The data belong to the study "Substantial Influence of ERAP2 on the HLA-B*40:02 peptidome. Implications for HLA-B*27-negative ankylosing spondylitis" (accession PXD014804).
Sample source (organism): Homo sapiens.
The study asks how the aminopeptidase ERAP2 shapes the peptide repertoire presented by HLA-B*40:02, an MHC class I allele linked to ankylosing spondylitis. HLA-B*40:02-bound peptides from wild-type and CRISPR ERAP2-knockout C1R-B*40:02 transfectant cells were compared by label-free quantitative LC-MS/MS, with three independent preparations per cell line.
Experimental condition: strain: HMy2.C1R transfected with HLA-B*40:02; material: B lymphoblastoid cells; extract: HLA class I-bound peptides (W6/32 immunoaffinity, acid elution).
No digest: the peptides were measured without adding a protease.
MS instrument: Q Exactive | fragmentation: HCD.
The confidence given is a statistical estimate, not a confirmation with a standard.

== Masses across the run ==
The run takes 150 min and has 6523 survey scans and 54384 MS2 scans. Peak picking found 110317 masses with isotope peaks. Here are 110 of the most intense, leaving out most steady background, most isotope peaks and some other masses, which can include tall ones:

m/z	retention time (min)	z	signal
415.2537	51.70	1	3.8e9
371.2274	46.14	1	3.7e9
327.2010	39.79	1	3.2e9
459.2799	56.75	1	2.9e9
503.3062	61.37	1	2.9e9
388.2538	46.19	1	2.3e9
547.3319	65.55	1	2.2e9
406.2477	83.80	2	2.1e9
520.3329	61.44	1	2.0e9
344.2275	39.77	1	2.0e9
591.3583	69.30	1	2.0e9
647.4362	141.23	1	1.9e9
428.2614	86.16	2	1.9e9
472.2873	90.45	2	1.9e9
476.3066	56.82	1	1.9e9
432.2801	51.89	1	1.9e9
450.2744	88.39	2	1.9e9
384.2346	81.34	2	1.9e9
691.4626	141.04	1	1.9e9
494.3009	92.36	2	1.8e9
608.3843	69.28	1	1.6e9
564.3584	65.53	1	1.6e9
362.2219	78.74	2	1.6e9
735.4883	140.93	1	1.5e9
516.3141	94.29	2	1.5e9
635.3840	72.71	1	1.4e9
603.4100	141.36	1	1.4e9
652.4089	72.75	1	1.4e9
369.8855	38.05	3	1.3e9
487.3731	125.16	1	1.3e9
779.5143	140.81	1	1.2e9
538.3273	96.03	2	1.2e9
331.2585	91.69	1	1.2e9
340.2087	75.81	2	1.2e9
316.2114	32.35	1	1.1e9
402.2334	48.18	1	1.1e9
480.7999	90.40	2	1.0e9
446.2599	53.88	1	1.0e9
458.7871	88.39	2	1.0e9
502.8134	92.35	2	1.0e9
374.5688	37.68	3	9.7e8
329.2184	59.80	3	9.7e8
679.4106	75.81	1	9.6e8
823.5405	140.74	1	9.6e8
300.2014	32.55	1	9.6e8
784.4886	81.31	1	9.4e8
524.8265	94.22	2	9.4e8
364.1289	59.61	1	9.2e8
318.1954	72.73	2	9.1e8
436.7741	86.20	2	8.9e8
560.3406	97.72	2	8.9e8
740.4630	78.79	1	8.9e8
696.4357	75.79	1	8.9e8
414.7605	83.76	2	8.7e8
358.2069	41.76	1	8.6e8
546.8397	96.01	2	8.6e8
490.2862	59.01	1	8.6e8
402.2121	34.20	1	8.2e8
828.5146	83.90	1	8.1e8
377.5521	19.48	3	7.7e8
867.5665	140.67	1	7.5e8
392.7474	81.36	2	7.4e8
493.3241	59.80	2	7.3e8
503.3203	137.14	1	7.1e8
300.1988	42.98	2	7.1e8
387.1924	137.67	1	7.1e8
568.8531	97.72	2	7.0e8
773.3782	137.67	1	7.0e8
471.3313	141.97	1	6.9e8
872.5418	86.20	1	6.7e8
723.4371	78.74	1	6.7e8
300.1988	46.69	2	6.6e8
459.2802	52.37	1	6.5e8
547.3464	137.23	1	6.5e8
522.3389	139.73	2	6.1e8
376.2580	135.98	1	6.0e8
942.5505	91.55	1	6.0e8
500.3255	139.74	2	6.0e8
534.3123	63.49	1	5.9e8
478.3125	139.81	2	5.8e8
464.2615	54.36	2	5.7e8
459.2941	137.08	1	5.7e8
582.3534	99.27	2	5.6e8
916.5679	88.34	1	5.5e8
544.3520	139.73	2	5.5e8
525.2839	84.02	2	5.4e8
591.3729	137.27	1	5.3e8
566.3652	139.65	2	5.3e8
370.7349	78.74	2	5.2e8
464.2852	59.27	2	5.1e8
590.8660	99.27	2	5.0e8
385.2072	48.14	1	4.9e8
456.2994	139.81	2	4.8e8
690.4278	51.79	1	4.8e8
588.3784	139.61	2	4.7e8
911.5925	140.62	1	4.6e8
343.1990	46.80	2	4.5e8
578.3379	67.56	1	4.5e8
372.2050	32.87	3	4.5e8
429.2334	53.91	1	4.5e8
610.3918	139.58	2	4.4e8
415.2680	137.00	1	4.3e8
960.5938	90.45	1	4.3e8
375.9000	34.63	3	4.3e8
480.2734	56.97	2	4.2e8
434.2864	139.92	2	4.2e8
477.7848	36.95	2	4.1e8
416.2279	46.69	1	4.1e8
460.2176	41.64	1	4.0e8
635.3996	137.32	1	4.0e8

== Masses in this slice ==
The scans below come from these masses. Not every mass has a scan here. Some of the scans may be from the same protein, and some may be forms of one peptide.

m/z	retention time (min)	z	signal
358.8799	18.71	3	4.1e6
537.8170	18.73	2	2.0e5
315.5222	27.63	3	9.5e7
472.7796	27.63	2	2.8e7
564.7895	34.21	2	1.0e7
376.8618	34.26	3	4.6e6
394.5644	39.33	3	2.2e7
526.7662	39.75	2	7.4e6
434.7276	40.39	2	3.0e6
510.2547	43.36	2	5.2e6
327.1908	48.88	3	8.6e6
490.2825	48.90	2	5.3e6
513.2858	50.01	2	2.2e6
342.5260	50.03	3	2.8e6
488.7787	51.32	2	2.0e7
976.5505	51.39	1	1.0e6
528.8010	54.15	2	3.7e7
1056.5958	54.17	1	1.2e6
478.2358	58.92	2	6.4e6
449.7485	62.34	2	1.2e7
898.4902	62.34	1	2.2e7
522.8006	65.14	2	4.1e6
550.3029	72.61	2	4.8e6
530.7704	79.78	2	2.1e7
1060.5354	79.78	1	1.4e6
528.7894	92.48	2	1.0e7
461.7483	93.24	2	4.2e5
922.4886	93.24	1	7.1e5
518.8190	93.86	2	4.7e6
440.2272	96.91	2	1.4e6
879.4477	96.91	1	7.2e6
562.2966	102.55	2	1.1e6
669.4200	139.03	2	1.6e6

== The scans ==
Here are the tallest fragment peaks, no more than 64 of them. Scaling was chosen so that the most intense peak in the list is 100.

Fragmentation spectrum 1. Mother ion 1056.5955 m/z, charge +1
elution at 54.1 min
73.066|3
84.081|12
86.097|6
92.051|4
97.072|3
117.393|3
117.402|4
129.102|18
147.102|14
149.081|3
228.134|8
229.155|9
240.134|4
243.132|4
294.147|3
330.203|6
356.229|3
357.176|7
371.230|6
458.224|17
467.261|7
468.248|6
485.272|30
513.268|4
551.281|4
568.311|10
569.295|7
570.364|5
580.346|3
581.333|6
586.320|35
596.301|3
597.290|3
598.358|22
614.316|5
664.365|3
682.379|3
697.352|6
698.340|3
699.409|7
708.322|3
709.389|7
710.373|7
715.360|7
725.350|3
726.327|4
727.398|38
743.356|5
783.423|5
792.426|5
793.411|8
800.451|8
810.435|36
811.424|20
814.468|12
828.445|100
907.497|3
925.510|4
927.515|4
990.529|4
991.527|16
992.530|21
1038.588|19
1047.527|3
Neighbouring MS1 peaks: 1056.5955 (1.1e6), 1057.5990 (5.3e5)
Possible sequences: {"IEKNLETPL": "confident, 99%"}
Source protein: Adenylate kinase 2, mitochondrial (AK2, P54819)
Peak assignments:
828.445 b7
727.398 b6
810.435 b7-H2O
485.272 b4
598.358 b5
811.424 b7-NH3
1038.588 precursor-H2O
458.224 internal NLET
84.081 immonium K-NH3
814.468 y7
229.155 y2
800.451 a7
228.134 internal NL
357.176 internal NLE
467.261 b4-H2O
709.389 b6-H2O
699.409 a6
710.373 b6-NH3
468.248 b4-NH3
371.230 b3
581.333 b5-NH3
86.097 immonium L/I
330.203 y3
570.364 a5
243.132 b2
907.497 b8-H2O
580.346 b5-H2O
356.229 internal KNL

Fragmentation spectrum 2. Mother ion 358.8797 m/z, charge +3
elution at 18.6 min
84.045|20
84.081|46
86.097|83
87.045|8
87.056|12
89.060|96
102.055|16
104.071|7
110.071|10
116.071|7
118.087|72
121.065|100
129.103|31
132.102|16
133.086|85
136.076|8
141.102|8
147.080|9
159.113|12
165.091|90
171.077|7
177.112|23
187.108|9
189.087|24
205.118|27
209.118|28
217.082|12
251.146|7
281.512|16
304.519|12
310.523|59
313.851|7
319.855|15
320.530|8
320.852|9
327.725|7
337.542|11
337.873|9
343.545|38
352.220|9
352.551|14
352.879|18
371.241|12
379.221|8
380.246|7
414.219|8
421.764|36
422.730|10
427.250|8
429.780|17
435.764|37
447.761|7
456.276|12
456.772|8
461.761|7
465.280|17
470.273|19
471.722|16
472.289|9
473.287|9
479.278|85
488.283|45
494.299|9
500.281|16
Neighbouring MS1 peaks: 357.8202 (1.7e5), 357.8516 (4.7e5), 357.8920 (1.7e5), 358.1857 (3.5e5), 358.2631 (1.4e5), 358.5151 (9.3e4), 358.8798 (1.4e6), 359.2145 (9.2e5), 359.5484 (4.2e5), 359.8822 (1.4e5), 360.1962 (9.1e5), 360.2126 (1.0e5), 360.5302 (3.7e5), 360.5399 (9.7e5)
Possible sequences: {"SEKRKQISV": "confident, 99%"}
Source protein: Glycogen phosphorylase, brain form (PYGB, P11216)
Peak assignments:
479.278 b8^2
86.097 immonium L/I
118.087 y1
84.081 immonium K-NH3
435.764 b7^2
205.118 y2
189.087 a2
84.045 immonium E-H2O
470.273 b8-H2O^2
352.879 precursor-H2O^3
429.780 y7^2
102.055 immonium E
217.082 b2
494.299 y8^2
187.108 y2-H2O
427.250 b7-NH3^2
379.221 b6^2
251.146 b4^2

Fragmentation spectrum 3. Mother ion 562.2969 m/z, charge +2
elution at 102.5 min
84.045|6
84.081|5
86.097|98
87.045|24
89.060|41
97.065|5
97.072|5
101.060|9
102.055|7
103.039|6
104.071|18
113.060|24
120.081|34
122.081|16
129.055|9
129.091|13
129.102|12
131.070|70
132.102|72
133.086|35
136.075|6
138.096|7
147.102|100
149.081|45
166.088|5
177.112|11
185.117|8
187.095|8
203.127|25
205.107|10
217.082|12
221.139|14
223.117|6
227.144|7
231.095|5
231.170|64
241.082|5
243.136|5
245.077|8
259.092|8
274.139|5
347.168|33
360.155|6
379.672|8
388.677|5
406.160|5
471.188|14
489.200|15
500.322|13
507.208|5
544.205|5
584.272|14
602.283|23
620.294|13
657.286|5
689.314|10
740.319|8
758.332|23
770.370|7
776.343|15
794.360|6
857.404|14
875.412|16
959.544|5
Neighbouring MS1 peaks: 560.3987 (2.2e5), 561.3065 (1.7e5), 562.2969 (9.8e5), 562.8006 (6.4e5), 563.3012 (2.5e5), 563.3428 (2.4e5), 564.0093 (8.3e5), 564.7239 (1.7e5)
Possible sequences: {"EEFTLSSVVL": "confident, 99%"}
Source protein: Nucleolar protein 11 (NOL11, Q9H8H0)
Peak assignments:
86.097 immonium L/I
132.102 y1
231.170 y2
120.081 immonium F
602.283 b5-H2O
875.412 b8-H2O
489.200 b4-H2O
776.343 b7-H2O
620.294 b5
689.314 b6-H2O
259.092 b2
102.055 a1
84.045 immonium E-H2O
794.360 b7
241.082 b2-H2O
231.095 a2
507.208 b4
406.160 b3
274.139 internal SSV

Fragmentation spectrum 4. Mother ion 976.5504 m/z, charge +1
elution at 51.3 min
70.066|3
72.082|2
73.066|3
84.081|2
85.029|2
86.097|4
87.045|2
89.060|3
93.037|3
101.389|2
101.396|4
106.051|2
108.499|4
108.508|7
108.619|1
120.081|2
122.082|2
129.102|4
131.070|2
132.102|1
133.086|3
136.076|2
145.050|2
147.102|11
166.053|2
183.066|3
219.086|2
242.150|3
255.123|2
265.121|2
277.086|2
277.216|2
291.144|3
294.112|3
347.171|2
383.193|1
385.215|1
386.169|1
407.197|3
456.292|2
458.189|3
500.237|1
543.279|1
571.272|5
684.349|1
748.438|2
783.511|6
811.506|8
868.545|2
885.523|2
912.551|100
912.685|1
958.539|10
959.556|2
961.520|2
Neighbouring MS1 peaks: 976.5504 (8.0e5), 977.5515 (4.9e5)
Possible sequences: {"VERVITIM[Oxidation]": "fairly confident, 90%"}
Source protein: Small ribosomal subunit protein uS13 (RPS18, P62269)
Peak assignments:
912.551 precursor-CH4SO
958.539 precursor-H2O
811.506 b7
783.511 a7
86.097 immonium L/I
72.082 immonium V
166.053 y1
748.438 y6
385.215 b3

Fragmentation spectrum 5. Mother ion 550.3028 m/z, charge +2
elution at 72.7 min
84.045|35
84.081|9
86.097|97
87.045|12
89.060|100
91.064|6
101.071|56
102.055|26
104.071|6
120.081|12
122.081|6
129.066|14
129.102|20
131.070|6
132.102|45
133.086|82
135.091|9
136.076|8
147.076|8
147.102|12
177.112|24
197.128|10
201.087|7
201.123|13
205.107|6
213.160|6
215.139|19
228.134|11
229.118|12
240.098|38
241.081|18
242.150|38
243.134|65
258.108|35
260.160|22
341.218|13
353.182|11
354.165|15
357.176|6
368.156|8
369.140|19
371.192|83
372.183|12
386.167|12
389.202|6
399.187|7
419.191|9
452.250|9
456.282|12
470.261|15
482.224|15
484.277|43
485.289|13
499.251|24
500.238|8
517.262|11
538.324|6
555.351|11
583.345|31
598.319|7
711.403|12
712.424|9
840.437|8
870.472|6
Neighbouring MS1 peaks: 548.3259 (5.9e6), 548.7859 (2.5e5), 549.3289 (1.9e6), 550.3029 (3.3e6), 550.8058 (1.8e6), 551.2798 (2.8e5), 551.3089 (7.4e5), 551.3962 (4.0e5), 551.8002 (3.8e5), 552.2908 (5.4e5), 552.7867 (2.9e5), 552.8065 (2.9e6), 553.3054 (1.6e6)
Possible sequences: {"LEQLVQEQL": "confident, 99%"}
Source protein: Bcl-2-like protein 12 (BCL2L12, Q9HB09)
Peak assignments:
86.097 immonium L/I
371.192 b3
243.134 b2
101.071 immonium Q
132.102 y1
484.277 b4
242.150 y2-H2O
84.045 immonium E-H2O
583.345 b5
102.055 immonium E
499.251 y4-H2O
260.160 y2
215.139 a2
470.261 internal EQLV
354.165 b3-NH3
341.218 internal QLV
386.167 internal QEQ
711.403 b6
456.282 a4
517.262 y4
353.182 b3-H2O
555.351 a5
368.156 internal QEQ-H2O
500.238 y4-NH3
598.319 y5-H2O
389.202 y3
357.176 internal VQE

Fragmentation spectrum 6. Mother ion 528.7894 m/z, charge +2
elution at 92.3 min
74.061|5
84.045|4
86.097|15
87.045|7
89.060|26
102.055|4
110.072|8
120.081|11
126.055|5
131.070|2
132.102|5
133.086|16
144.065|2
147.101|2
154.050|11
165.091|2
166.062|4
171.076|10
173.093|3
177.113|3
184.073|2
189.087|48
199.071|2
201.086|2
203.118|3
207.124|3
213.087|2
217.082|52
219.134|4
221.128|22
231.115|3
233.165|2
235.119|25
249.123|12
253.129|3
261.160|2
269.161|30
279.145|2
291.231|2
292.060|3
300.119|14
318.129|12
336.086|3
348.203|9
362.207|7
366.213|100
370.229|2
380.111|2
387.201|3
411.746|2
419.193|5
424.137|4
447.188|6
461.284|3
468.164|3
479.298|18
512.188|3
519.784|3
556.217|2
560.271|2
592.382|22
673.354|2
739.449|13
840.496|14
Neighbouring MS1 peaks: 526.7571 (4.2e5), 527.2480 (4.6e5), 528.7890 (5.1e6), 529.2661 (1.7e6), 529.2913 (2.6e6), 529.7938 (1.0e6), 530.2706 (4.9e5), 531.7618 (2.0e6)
Possible sequences: {"SETFLLPHL": "confident, 99%"}
Source protein: Nucleolar protein 11 (NOL11, Q9H8H0)
Peak assignments:
366.213 y3
217.082 b2
189.087 a2
269.161 y2
235.119 internal PH
592.382 y5
221.128 internal TF-CO
479.298 y4
86.097 immonium L/I
840.496 y7
300.119 b3-H2O
739.449 y6
318.129 b3
249.123 internal TF
120.081 immonium F
348.203 y3-H2O
110.072 immonium H
362.207 internal TFL
447.188 b4-H2O
132.102 y1
74.061 immonium T
84.045 immonium E-H2O
102.055 immonium E
461.284 y4-H2O
231.115 internal TF-H2O
207.124 internal PH-CO
519.784 precursor-H2O^2
261.160 internal FL
411.746 y7-H2O^2
370.229 y6^2
233.165 internal FL-CO
673.354 b6-H2O
560.271 b5-H2O
199.071 b2-H2O

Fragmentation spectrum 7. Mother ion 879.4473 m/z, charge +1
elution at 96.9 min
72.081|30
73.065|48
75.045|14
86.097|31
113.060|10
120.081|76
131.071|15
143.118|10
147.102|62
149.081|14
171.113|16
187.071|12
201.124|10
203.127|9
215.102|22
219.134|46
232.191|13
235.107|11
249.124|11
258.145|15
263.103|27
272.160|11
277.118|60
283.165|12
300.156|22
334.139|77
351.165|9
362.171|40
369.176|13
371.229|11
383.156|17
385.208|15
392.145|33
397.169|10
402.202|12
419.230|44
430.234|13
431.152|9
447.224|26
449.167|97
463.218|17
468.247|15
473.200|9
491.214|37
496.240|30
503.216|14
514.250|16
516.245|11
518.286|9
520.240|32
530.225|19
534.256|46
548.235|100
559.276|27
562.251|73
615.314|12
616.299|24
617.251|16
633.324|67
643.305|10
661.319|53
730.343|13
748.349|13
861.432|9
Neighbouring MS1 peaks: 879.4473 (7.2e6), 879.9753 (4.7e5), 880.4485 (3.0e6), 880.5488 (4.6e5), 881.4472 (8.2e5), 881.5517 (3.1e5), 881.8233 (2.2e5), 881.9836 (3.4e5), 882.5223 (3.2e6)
Possible sequences: {"VDFEGISL": "confident, 98%"}
Source protein: Histone-lysine N-methyltransferase 2A (KMT2A, Q03164)
Peak assignments:
548.235 b5
449.167 internal DFEG
334.139 internal FEG
120.081 immonium F
633.324 a6
661.319 b6
219.134 y2
362.171 b3
491.214 b4
392.145 internal DFE
520.240 a5
86.097 immonium L/I
72.081 immonium V
447.224 internal FEGI
215.102 b2
300.156 internal EGI
530.225 b5-H2O
463.218 a4
258.145 internal GIS
748.349 b7
730.343 b7-H2O
371.229 y4-H2O
201.124 y2-H2O
643.305 b6-H2O
473.200 b4-H2O
518.286 y5
861.432 precursor-H2O

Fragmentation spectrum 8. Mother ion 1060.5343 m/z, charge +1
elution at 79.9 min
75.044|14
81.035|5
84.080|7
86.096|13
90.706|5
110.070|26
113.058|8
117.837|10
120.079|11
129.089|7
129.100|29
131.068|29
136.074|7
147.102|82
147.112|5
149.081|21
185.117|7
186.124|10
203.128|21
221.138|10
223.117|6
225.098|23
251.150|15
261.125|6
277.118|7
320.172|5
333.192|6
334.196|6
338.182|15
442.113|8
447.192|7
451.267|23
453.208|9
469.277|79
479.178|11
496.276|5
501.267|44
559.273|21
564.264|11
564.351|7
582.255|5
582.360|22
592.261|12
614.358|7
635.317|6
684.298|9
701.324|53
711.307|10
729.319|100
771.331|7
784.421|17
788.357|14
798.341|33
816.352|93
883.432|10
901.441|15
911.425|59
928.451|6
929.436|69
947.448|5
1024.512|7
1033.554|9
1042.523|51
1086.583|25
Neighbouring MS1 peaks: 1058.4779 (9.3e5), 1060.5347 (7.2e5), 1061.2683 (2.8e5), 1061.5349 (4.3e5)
Possible sequences: {"FESDLHSLL": "confident, 99%"}
Source protein: Cell division cycle protein 20 homolog (CDC20, Q12834)
Peak assignments:
729.319 b6
816.352 b7
469.277 y4
929.436 b8
911.425 b8-H2O
701.324 a6
1042.523 precursor-H2O
798.341 b7-H2O
110.070 immonium H
451.267 y4-H2O
225.098 internal HS
582.360 y5
784.421 y7
338.182 internal LHS
251.150 internal LH
901.441 a8
788.357 a7
86.096 immonium L/I
592.261 b5
120.079 immonium F
479.178 b4
564.264 a5
711.307 b6-H2O
453.208 internal SDLH
564.351 y5-H2O
277.118 b2
320.172 internal LHS-H2O

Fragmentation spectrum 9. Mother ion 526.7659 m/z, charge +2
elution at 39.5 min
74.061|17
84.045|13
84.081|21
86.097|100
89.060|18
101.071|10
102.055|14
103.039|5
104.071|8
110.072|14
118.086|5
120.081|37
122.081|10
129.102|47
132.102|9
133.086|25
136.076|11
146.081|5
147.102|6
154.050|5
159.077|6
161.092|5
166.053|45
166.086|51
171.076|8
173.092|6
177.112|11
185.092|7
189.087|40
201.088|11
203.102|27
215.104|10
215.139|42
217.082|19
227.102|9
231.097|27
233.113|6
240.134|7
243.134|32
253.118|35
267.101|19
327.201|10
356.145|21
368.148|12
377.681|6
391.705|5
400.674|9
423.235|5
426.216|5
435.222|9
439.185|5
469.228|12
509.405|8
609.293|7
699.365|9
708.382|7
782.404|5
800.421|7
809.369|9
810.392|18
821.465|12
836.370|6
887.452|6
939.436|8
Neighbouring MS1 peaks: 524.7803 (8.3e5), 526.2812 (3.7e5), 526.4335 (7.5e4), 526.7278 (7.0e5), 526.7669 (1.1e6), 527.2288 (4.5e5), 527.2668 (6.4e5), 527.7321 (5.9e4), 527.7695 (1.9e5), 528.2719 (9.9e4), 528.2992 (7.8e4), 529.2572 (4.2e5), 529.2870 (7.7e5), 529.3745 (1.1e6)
Possible sequences: {"LEKEAQTSF": "confident, 99%"}
Source protein: ATP-dependent RNA helicase DDX1 (DDX1, Q92499)
Peak assignments:
86.097 immonium L/I
166.086 y1
215.139 a2
120.081 immonium F
253.118 y2
243.134 b2
84.081 immonium K-NH3
810.392 y7
74.061 immonium T
102.055 immonium E
84.045 immonium E-H2O
101.071 immonium Q
699.365 b6
435.222 b8-H2O^2
939.436 y8
800.421 b7
887.452 b8
391.705 b7-H2O^2
782.404 b7-H2O

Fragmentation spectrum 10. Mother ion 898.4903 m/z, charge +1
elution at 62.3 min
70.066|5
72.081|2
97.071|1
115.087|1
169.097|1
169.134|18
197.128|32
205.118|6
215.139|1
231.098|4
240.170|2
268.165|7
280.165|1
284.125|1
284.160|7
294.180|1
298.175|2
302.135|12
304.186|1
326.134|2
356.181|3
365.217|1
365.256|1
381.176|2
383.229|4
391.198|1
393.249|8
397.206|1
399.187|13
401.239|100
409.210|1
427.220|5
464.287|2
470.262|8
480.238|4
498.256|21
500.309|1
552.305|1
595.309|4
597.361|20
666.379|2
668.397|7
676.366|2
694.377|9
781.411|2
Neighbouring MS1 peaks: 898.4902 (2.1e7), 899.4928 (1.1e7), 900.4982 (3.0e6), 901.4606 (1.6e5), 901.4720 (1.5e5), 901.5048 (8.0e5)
Possible sequences: {"TEAPVPVSV": "confident, 99%"}
Source protein: Cytoplasmic dynein 2 intermediate chain 2 (DYNC2I2, Q96EX3)
Peak assignments:
401.239 y4
197.128 internal PV
498.256 b5
597.361 y6
169.134 internal PV-CO
399.187 b4
302.135 b3
694.377 b7
393.249 internal PVPV
470.262 a5
668.397 y7
268.165 internal APV
284.160 internal PVS
205.118 y2
70.066 immonium P
383.229 y4-H2O
595.309 b6
231.098 b2
666.379 a7
676.366 b7-H2O
781.411 b8
72.081 immonium V
381.176 b4-H2O
294.180 internal PVP
500.309 y5
169.097 internal AP
365.217 internal APVP
304.186 y3
397.206 internal EAPV

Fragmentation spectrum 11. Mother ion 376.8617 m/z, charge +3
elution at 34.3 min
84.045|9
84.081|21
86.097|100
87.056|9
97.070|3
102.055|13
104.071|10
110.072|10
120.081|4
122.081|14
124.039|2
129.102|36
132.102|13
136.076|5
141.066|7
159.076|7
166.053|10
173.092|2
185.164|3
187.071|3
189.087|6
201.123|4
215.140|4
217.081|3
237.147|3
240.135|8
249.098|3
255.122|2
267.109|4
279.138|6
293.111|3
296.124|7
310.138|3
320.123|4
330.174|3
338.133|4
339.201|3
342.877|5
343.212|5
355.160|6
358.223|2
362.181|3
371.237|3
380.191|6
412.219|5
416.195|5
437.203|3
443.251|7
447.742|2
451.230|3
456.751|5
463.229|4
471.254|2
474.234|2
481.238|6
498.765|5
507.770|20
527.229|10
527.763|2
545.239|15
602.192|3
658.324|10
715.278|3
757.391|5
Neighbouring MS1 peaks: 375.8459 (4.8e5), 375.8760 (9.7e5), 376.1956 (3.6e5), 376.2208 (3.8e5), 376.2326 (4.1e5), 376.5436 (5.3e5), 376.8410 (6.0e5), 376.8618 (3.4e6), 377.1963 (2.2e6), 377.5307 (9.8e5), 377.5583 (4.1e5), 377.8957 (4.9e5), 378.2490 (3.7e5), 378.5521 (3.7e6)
Possible sequences: {"NEKVIEHIM[Oxidation]": "confident, 99%"}
Source protein: Protein S100-A9 (S100A9, P06702)
Peak assignments:
86.097 immonium L/I
84.081 immonium K-NH3
507.770 y8^2
545.239 y4
102.055 immonium E
527.229 y4-H2O
110.072 immonium H
166.053 y1
658.324 y5
87.056 a1
84.045 immonium E-H2O
443.251 y7^2
279.138 y2
355.160 b3-NH3
380.191 internal IEH
481.238 y4-CH4SO
757.391 y6
416.195 y3
498.765 y8-H2O^2
267.109 internal EH
215.140 y2-CH4SO
249.098 internal EH-H2O
362.181 internal IEH-H2O
471.254 b4

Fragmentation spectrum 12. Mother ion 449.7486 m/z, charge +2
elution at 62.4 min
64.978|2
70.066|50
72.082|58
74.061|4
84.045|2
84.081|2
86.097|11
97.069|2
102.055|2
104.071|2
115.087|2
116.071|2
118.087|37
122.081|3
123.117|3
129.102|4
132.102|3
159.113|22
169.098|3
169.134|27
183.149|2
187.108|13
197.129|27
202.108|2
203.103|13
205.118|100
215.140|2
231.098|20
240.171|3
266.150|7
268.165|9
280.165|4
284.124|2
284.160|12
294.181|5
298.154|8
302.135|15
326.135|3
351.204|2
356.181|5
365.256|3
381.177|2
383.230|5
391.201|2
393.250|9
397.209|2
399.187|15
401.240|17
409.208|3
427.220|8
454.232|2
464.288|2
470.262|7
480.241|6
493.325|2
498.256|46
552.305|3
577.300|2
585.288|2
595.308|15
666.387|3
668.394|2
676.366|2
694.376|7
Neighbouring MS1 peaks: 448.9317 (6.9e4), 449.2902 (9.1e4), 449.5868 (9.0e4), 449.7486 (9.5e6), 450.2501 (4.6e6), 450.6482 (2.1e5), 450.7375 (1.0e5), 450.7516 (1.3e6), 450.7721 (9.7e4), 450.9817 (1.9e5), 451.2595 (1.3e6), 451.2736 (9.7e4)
The same neutral mass as scan 10, at another charge and at about the same time. Shared peaks include scan 10's b3, b4, b5, b6, b7, y2, y4 and y7.
Possible sequences: {"TEAPVPVSV": "confident, 99%"}
Source protein: Cytoplasmic dynein 2 intermediate chain 2 (DYNC2I2, Q96EX3)
Peak assignments:
205.118 y2
72.082 immonium V
70.066 immonium P
498.256 b5
118.087 y1
169.134 internal PV-CO
197.129 internal PV
231.098 b2
401.240 y4
302.135 b3
595.308 b6
399.187 b4
203.103 a2
187.108 y2-H2O
284.160 internal PVS
393.250 internal PVPV
268.165 internal APV
694.376 b7
266.150 internal PVS-H2O
470.262 a5
480.241 b5-H2O
383.230 y4-H2O
294.181 internal PVP
74.061 a1
169.098 internal AP
577.300 b6-H2O
84.045 immonium E-H2O
676.366 b7-H2O
381.177 b4-H2O
668.394 y7
102.055 immonium E
284.124 b3-H2O
397.209 internal EAPV

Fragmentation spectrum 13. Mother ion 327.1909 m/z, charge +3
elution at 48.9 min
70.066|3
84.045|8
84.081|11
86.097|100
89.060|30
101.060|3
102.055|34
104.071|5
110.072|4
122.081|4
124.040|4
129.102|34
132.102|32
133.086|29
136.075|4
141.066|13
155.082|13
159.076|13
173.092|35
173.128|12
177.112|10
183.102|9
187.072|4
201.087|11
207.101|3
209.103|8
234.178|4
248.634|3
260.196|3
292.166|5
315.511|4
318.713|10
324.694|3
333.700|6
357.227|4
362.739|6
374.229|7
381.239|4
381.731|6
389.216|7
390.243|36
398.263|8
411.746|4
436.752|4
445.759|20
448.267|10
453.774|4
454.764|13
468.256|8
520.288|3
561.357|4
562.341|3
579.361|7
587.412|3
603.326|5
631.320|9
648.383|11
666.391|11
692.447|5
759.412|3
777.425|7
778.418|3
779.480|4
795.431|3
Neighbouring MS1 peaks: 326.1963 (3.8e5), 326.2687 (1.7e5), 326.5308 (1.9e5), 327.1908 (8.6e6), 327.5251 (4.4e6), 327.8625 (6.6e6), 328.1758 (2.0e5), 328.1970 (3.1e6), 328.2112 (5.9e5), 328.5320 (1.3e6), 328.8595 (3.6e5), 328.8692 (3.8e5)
Possible sequences: {"AESLRYKL": "confident, 99%"}
Source protein: Small ribosomal subunit protein uS3 (RPS3, P23396)
Peak assignments:
86.097 immonium L/I
390.243 y6^2
173.092 a2
102.055 immonium E
132.102 y1
445.759 y7-H2O^2
454.764 y7^2
84.081 immonium K-NH3
201.087 b2
448.267 internal RYK
84.045 immonium E-H2O
579.361 y4
381.731 y6-NH3^2
692.447 y5
292.166 internal YK
357.227 internal SLR
136.075 immonium Y
779.480 y6
381.239 y6-H2O^2
520.288 internal SLRY
260.196 y2
562.341 y4-NH3

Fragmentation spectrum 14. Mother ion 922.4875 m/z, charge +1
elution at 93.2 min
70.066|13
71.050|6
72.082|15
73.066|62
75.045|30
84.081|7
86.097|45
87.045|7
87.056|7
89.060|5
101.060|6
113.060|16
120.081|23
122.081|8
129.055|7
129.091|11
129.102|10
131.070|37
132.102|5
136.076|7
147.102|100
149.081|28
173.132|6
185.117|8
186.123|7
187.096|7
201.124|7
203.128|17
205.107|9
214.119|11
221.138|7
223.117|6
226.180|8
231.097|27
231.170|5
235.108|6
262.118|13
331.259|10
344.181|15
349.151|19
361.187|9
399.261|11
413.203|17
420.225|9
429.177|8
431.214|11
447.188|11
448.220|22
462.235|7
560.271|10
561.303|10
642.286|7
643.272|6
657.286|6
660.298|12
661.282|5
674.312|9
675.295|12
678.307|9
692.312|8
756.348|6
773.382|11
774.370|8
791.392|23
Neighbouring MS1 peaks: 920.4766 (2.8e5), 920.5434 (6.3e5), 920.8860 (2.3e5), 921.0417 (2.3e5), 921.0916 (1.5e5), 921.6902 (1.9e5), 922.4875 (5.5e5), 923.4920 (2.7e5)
Possible sequences: {"TEISFNVL": "confident, 99%"}
Source protein: Solute carrier family 35 member E2B (SLC35E2B, P0CK96)
Peak assignments:
86.097 immonium L/I
231.097 b2
120.081 immonium F
791.392 b7
448.220 internal SFNV
349.151 internal SFN
413.203 b4-H2O
72.082 immonium V
344.181 b3
675.295 b6-NH3
431.214 b4
773.382 b7-H2O
561.303 y5-H2O
560.271 b5-H2O
361.187 internal FNV
674.312 b6-H2O
774.370 b7-NH3
87.056 immonium N
462.235 internal ISFN
231.170 y2
132.102 y1

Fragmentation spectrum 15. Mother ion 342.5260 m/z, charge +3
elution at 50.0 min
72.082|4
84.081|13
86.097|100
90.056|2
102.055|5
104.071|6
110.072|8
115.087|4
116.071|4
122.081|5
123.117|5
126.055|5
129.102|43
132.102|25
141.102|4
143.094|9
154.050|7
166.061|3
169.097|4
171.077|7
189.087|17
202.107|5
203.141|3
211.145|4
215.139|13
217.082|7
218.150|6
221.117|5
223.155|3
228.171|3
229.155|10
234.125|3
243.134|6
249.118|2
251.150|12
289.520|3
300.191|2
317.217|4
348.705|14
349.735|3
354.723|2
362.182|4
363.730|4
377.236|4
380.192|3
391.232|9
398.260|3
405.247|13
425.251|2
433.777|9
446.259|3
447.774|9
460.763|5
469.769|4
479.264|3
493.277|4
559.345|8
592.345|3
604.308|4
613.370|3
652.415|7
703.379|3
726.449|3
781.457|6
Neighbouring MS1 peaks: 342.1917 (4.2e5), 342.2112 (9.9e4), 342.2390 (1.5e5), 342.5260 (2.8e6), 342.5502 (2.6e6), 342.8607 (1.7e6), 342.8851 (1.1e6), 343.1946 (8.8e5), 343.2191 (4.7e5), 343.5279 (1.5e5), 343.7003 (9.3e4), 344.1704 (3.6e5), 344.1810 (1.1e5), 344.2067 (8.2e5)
Possible sequences: {"SELHLEVKA": "confident, 99%"}
Source protein: Protein kinase C and casein kinase substrate in neurons protein 2 (PACSIN2, Q9UNF0)
Peak assignments:
86.097 immonium L/I
189.087 a2
348.705 y6^2
84.081 immonium K-NH3
405.247 y7^2
110.072 immonium H
559.345 y5
217.082 b2
218.150 y2
460.763 y8-H2O^2
102.055 immonium E
72.082 immonium V
493.277 internal ELHL
362.182 internal ELH-H2O
317.217 y3
469.769 y8^2
479.264 internal HLEV
380.192 internal ELH
446.259 y4
90.056 y1
300.191 y3-NH3

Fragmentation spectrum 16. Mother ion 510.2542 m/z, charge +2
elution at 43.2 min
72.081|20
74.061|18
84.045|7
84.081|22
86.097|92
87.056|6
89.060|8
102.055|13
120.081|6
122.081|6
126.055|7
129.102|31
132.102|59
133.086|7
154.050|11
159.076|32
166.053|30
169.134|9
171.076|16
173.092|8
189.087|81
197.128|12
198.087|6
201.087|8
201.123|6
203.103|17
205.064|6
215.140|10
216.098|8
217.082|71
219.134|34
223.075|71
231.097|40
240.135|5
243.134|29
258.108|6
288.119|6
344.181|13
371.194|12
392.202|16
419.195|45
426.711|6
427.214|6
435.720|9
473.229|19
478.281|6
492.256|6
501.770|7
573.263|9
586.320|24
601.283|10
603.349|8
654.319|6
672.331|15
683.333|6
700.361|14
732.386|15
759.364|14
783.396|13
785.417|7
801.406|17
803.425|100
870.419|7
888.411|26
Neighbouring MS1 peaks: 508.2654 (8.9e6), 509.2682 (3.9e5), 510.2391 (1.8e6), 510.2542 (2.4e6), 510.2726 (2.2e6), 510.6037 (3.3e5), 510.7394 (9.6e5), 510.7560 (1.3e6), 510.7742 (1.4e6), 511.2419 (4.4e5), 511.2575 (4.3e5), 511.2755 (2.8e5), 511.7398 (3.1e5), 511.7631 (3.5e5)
Possible sequences: {"SEAERVSEL": "confident, 99%"}
Source protein: Protein kinase C and casein kinase substrate in neurons protein 2 (PACSIN2, Q9UNF0)
Peak assignments:
803.425 y7
86.097 immonium L/I
189.087 a2
217.082 b2
132.102 y1
243.134 y2-H2O
888.411 b8
586.320 y5-NH3
72.081 immonium V
672.331 b6
732.386 y6
759.364 b7
102.055 immonium E
573.263 b5
173.092 internal EA-CO
201.087 internal EA
603.349 y5
84.045 immonium E-H2O
785.417 y7-H2O
654.319 b6-H2O
288.119 b3

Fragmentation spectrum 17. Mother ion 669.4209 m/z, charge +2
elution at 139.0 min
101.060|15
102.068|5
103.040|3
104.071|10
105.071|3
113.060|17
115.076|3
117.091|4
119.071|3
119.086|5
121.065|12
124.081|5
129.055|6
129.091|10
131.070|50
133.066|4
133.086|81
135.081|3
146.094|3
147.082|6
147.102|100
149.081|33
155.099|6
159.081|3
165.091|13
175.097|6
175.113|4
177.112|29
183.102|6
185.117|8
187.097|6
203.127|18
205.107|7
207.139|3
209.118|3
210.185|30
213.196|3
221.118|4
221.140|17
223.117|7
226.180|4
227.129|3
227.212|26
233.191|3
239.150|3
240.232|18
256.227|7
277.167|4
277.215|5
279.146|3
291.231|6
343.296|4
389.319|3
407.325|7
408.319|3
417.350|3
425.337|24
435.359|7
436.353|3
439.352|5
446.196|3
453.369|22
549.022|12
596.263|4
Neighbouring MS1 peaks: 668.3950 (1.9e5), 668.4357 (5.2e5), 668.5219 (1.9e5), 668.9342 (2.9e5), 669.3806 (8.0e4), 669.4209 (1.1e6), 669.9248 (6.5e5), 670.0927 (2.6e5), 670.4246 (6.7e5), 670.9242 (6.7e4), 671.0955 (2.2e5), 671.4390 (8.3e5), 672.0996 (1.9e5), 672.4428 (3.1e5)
Possible sequences: no reliable match

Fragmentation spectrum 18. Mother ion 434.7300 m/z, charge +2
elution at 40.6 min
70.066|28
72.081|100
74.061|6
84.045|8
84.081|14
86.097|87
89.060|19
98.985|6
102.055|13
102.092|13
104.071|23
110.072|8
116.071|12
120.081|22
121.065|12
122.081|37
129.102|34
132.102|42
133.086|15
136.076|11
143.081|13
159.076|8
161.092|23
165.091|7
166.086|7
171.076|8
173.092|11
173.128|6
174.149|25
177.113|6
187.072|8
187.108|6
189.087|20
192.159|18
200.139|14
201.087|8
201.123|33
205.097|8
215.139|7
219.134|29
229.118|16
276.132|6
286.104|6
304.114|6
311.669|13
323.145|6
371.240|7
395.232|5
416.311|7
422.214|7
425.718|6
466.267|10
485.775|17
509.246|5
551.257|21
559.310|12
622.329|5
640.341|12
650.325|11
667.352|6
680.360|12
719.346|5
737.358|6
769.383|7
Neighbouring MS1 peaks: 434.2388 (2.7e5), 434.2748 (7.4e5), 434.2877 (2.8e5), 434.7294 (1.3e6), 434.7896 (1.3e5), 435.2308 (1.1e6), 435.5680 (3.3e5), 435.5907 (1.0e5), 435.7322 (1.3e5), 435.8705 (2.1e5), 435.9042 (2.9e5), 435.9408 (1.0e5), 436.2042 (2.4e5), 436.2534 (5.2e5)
Possible sequences: {"VEGHQVSL": "confident, 99%"}
Source protein: EKC/KEOPS complex subunit TPRKB (TPRKB, Q9Y3C4)
Peak assignments:
72.081 immonium V
86.097 immonium L/I
132.102 y1
201.123 a2
219.134 y2
551.257 b5
229.118 b2
102.055 immonium E
311.669 y6-H2O^2
640.341 y6
650.325 b6
110.072 immonium H
159.076 internal EG-CO
84.045 immonium E-H2O
187.072 internal EG
769.383 y7
422.214 internal GHQV
737.358 b7
323.145 internal GHQ
187.108 internal VS
276.132 b5^2
719.346 b7-H2O
622.329 y6-H2O

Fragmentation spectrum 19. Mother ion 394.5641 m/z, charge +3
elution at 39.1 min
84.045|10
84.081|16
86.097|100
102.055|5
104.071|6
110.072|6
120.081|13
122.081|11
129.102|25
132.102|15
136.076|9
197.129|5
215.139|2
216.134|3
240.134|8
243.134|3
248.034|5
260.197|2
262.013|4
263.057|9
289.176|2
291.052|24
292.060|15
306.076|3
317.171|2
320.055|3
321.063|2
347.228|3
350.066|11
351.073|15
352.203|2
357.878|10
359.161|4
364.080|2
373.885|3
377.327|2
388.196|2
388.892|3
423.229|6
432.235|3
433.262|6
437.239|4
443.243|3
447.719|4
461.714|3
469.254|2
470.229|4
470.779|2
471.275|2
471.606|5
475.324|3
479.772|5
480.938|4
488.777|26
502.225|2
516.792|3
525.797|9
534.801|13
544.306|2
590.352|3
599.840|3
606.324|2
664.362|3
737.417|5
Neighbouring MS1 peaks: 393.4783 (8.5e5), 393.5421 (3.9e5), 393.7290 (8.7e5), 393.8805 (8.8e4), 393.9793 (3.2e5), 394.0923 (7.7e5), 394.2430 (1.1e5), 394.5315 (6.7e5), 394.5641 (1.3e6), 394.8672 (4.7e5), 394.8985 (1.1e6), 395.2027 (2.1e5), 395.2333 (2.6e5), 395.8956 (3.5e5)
Possible sequences: unknown

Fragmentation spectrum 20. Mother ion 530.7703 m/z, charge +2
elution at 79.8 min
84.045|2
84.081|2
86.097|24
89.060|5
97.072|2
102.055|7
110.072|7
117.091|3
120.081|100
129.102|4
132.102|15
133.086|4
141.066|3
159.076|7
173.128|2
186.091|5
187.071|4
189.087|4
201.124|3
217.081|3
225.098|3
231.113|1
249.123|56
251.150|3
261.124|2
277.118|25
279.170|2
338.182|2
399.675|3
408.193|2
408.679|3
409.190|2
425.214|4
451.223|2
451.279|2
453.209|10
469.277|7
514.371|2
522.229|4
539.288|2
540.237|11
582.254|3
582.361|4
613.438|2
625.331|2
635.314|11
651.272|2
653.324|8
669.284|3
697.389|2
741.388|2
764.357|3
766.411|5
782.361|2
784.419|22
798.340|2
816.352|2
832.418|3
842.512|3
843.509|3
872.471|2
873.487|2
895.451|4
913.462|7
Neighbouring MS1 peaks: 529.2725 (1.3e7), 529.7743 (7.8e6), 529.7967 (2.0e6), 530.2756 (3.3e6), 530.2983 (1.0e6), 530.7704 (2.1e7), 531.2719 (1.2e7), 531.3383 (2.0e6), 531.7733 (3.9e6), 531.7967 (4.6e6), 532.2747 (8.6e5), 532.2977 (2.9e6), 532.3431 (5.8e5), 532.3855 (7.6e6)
Same neutral mass as scan 8, at another charge and at about the same time. Recurring here: scan 8's b2, b7, y4, y5 and y7.
Possible sequences: {"FESDLHSLL": "confident, 99%"}
Source protein: Cell division cycle protein 20 homolog (CDC20, Q12834)
Peak assignments:
120.081 immonium F
249.123 a2
277.118 b2
86.097 immonium L/I
784.419 y7
132.102 y1
453.209 internal SDLH
469.277 y4
913.462 y8
110.072 immonium H
102.055 immonium E
766.411 y7-H2O
582.361 y5
895.451 y8-H2O
189.087 internal ES-CO
408.679 b7^2
251.150 internal LH
399.675 b7-H2O^2
225.098 internal HS
201.124 internal SL
217.081 internal ES
816.352 b7
173.128 internal SL-CO
84.045 immonium E-H2O
338.182 internal LHS
798.340 b7-H2O
697.389 y6

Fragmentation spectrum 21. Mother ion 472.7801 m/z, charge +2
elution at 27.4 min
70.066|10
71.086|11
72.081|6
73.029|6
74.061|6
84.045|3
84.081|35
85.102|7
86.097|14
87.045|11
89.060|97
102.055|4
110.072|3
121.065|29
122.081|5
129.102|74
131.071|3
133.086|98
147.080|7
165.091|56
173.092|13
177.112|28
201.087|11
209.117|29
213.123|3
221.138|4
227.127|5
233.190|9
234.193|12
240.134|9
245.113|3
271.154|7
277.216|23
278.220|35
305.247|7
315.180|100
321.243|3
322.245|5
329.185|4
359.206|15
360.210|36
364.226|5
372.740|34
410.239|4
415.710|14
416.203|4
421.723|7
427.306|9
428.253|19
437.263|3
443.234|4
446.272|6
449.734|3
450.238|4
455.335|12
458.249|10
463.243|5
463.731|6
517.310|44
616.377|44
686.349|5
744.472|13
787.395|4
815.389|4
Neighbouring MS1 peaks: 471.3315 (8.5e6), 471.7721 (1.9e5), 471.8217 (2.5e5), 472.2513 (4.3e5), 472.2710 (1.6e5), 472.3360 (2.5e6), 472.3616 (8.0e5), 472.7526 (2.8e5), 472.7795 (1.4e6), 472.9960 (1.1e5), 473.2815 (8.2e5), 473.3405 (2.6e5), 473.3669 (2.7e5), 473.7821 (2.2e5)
Possible sequences: {"AEKVATRGL": "fairly confident, 90%", "AEKVASRIA": "doubtful, 10%"}
Source protein: Small ribosomal subunit protein uS3 (RPS3, P23396)
Peak assignments for the first candidate:
517.310 y5
616.377 y6
84.081 immonium K-NH3
372.740 y7^2
428.253 b4
86.097 immonium L/I
173.092 a2
744.472 y7
201.087 b2
446.272 y4
72.081 immonium V
74.061 immonium T
364.226 y7-NH3^2
102.055 immonium E
329.185 b3
410.239 b4-H2O
437.263 y8^2
84.045 immonium E-H2O

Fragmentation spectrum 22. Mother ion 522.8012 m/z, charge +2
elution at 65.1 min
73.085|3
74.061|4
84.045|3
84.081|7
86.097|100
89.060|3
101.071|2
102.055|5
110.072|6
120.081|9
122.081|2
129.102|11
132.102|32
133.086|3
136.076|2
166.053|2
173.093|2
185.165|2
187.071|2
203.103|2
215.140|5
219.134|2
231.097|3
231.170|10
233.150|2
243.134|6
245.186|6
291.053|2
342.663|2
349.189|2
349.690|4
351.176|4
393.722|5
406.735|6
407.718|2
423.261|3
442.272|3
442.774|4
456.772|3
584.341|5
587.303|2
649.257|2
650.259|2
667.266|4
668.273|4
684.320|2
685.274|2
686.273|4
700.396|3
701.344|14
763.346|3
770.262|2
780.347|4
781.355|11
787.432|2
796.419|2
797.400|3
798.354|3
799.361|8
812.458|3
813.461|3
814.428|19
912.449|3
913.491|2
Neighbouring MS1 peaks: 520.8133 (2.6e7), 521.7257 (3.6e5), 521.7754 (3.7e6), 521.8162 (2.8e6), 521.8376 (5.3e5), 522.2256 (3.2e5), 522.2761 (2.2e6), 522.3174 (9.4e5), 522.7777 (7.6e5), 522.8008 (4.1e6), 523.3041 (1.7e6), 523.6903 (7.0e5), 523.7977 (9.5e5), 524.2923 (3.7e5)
Possible sequences: {"TEKEVNIVL": "confident, 98%"}
Source protein: Nitric oxide-associated protein 1 (NOA1, Q8NC60)
Peak assignments:
86.097 immonium L/I
132.102 y1
814.428 b7
701.344 b6
231.170 y2
84.081 immonium K-NH3
102.055 immonium E
74.061 a1
351.176 b6^2
84.045 immonium E-H2O
231.097 b2
797.400 b7-NH3
684.320 b6-NH3
913.491 b8
796.419 b7-H2O
203.103 a2
407.718 b7^2
342.663 b6-NH3^2
587.303 b5

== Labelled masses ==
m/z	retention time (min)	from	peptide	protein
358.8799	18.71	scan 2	SEKRKQISV	PYGB
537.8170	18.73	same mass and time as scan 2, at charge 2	SEKRKQISV	PYGB
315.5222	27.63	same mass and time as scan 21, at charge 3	AEKVATRGL	RPS3
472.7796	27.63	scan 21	AEKVATRGL	RPS3
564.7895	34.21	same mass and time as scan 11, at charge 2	NEKVIEHIM[Oxidation]	S100A9
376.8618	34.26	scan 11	NEKVIEHIM[Oxidation]	S100A9
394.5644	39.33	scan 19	unassigned	-
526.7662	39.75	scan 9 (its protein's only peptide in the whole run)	LEKEAQTSF	DDX1 (rests on one peptide)
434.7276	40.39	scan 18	VEGHQVSL	TPRKB
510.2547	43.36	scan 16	SEAERVSEL	PACSIN2
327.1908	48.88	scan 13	AESLRYKL	RPS3
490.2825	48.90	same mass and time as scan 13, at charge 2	AESLRYKL	RPS3
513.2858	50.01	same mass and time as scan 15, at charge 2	SELHLEVKA	PACSIN2
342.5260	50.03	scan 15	SELHLEVKA	PACSIN2
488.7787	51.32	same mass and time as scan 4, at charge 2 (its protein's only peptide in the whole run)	VERVITIM[Oxidation]	RPS18 (rests on one peptide)
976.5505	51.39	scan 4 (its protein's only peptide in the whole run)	VERVITIM[Oxidation]	RPS18 (rests on one peptide)
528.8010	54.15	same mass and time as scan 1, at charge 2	IEKNLETPL	AK2
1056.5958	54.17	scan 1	IEKNLETPL	AK2
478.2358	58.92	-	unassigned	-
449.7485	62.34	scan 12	TEAPVPVSV	DYNC2I2
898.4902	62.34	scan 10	TEAPVPVSV	DYNC2I2
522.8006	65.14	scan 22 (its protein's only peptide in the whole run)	TEKEVNIVL	NOA1 (rests on one peptide)
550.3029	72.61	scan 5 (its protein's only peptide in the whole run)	LEQLVQEQL	BCL2L12 (rests on one peptide)
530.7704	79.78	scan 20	FESDLHSLL	CDC20
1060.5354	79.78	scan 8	FESDLHSLL	CDC20
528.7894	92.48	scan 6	SETFLLPHL	NOL11
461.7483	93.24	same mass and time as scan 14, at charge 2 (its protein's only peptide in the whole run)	TEISFNVL	SLC35E2B (rests on one peptide)
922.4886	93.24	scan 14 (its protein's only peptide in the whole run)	TEISFNVL	SLC35E2B (rests on one peptide)
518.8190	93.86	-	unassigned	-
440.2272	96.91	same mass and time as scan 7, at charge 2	VDFEGISL	KMT2A
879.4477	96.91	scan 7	VDFEGISL	KMT2A
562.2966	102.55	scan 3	EEFTLSSVVL	NOL11
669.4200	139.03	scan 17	unassigned	-

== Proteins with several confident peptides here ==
- Scans 3 and 6: 2 peptides of Nucleolar protein 11 (NOL11, Q9H8H0). These scans cover residues 6-15 and 597-605 of its 719 residues.
- Scans 13 and 21: 2 peptides of Small ribosomal subunit protein uS3 (RPS3, P23396). These scans cover residues 88-96 and 102-109 of its 243 residues.
- Scans 15 and 16: 2 peptides of Protein kinase C and casein kinase substrate in neurons protein 2 (PACSIN2, Q9UNF0). These scans cover residues 88-102 of its 486 residues.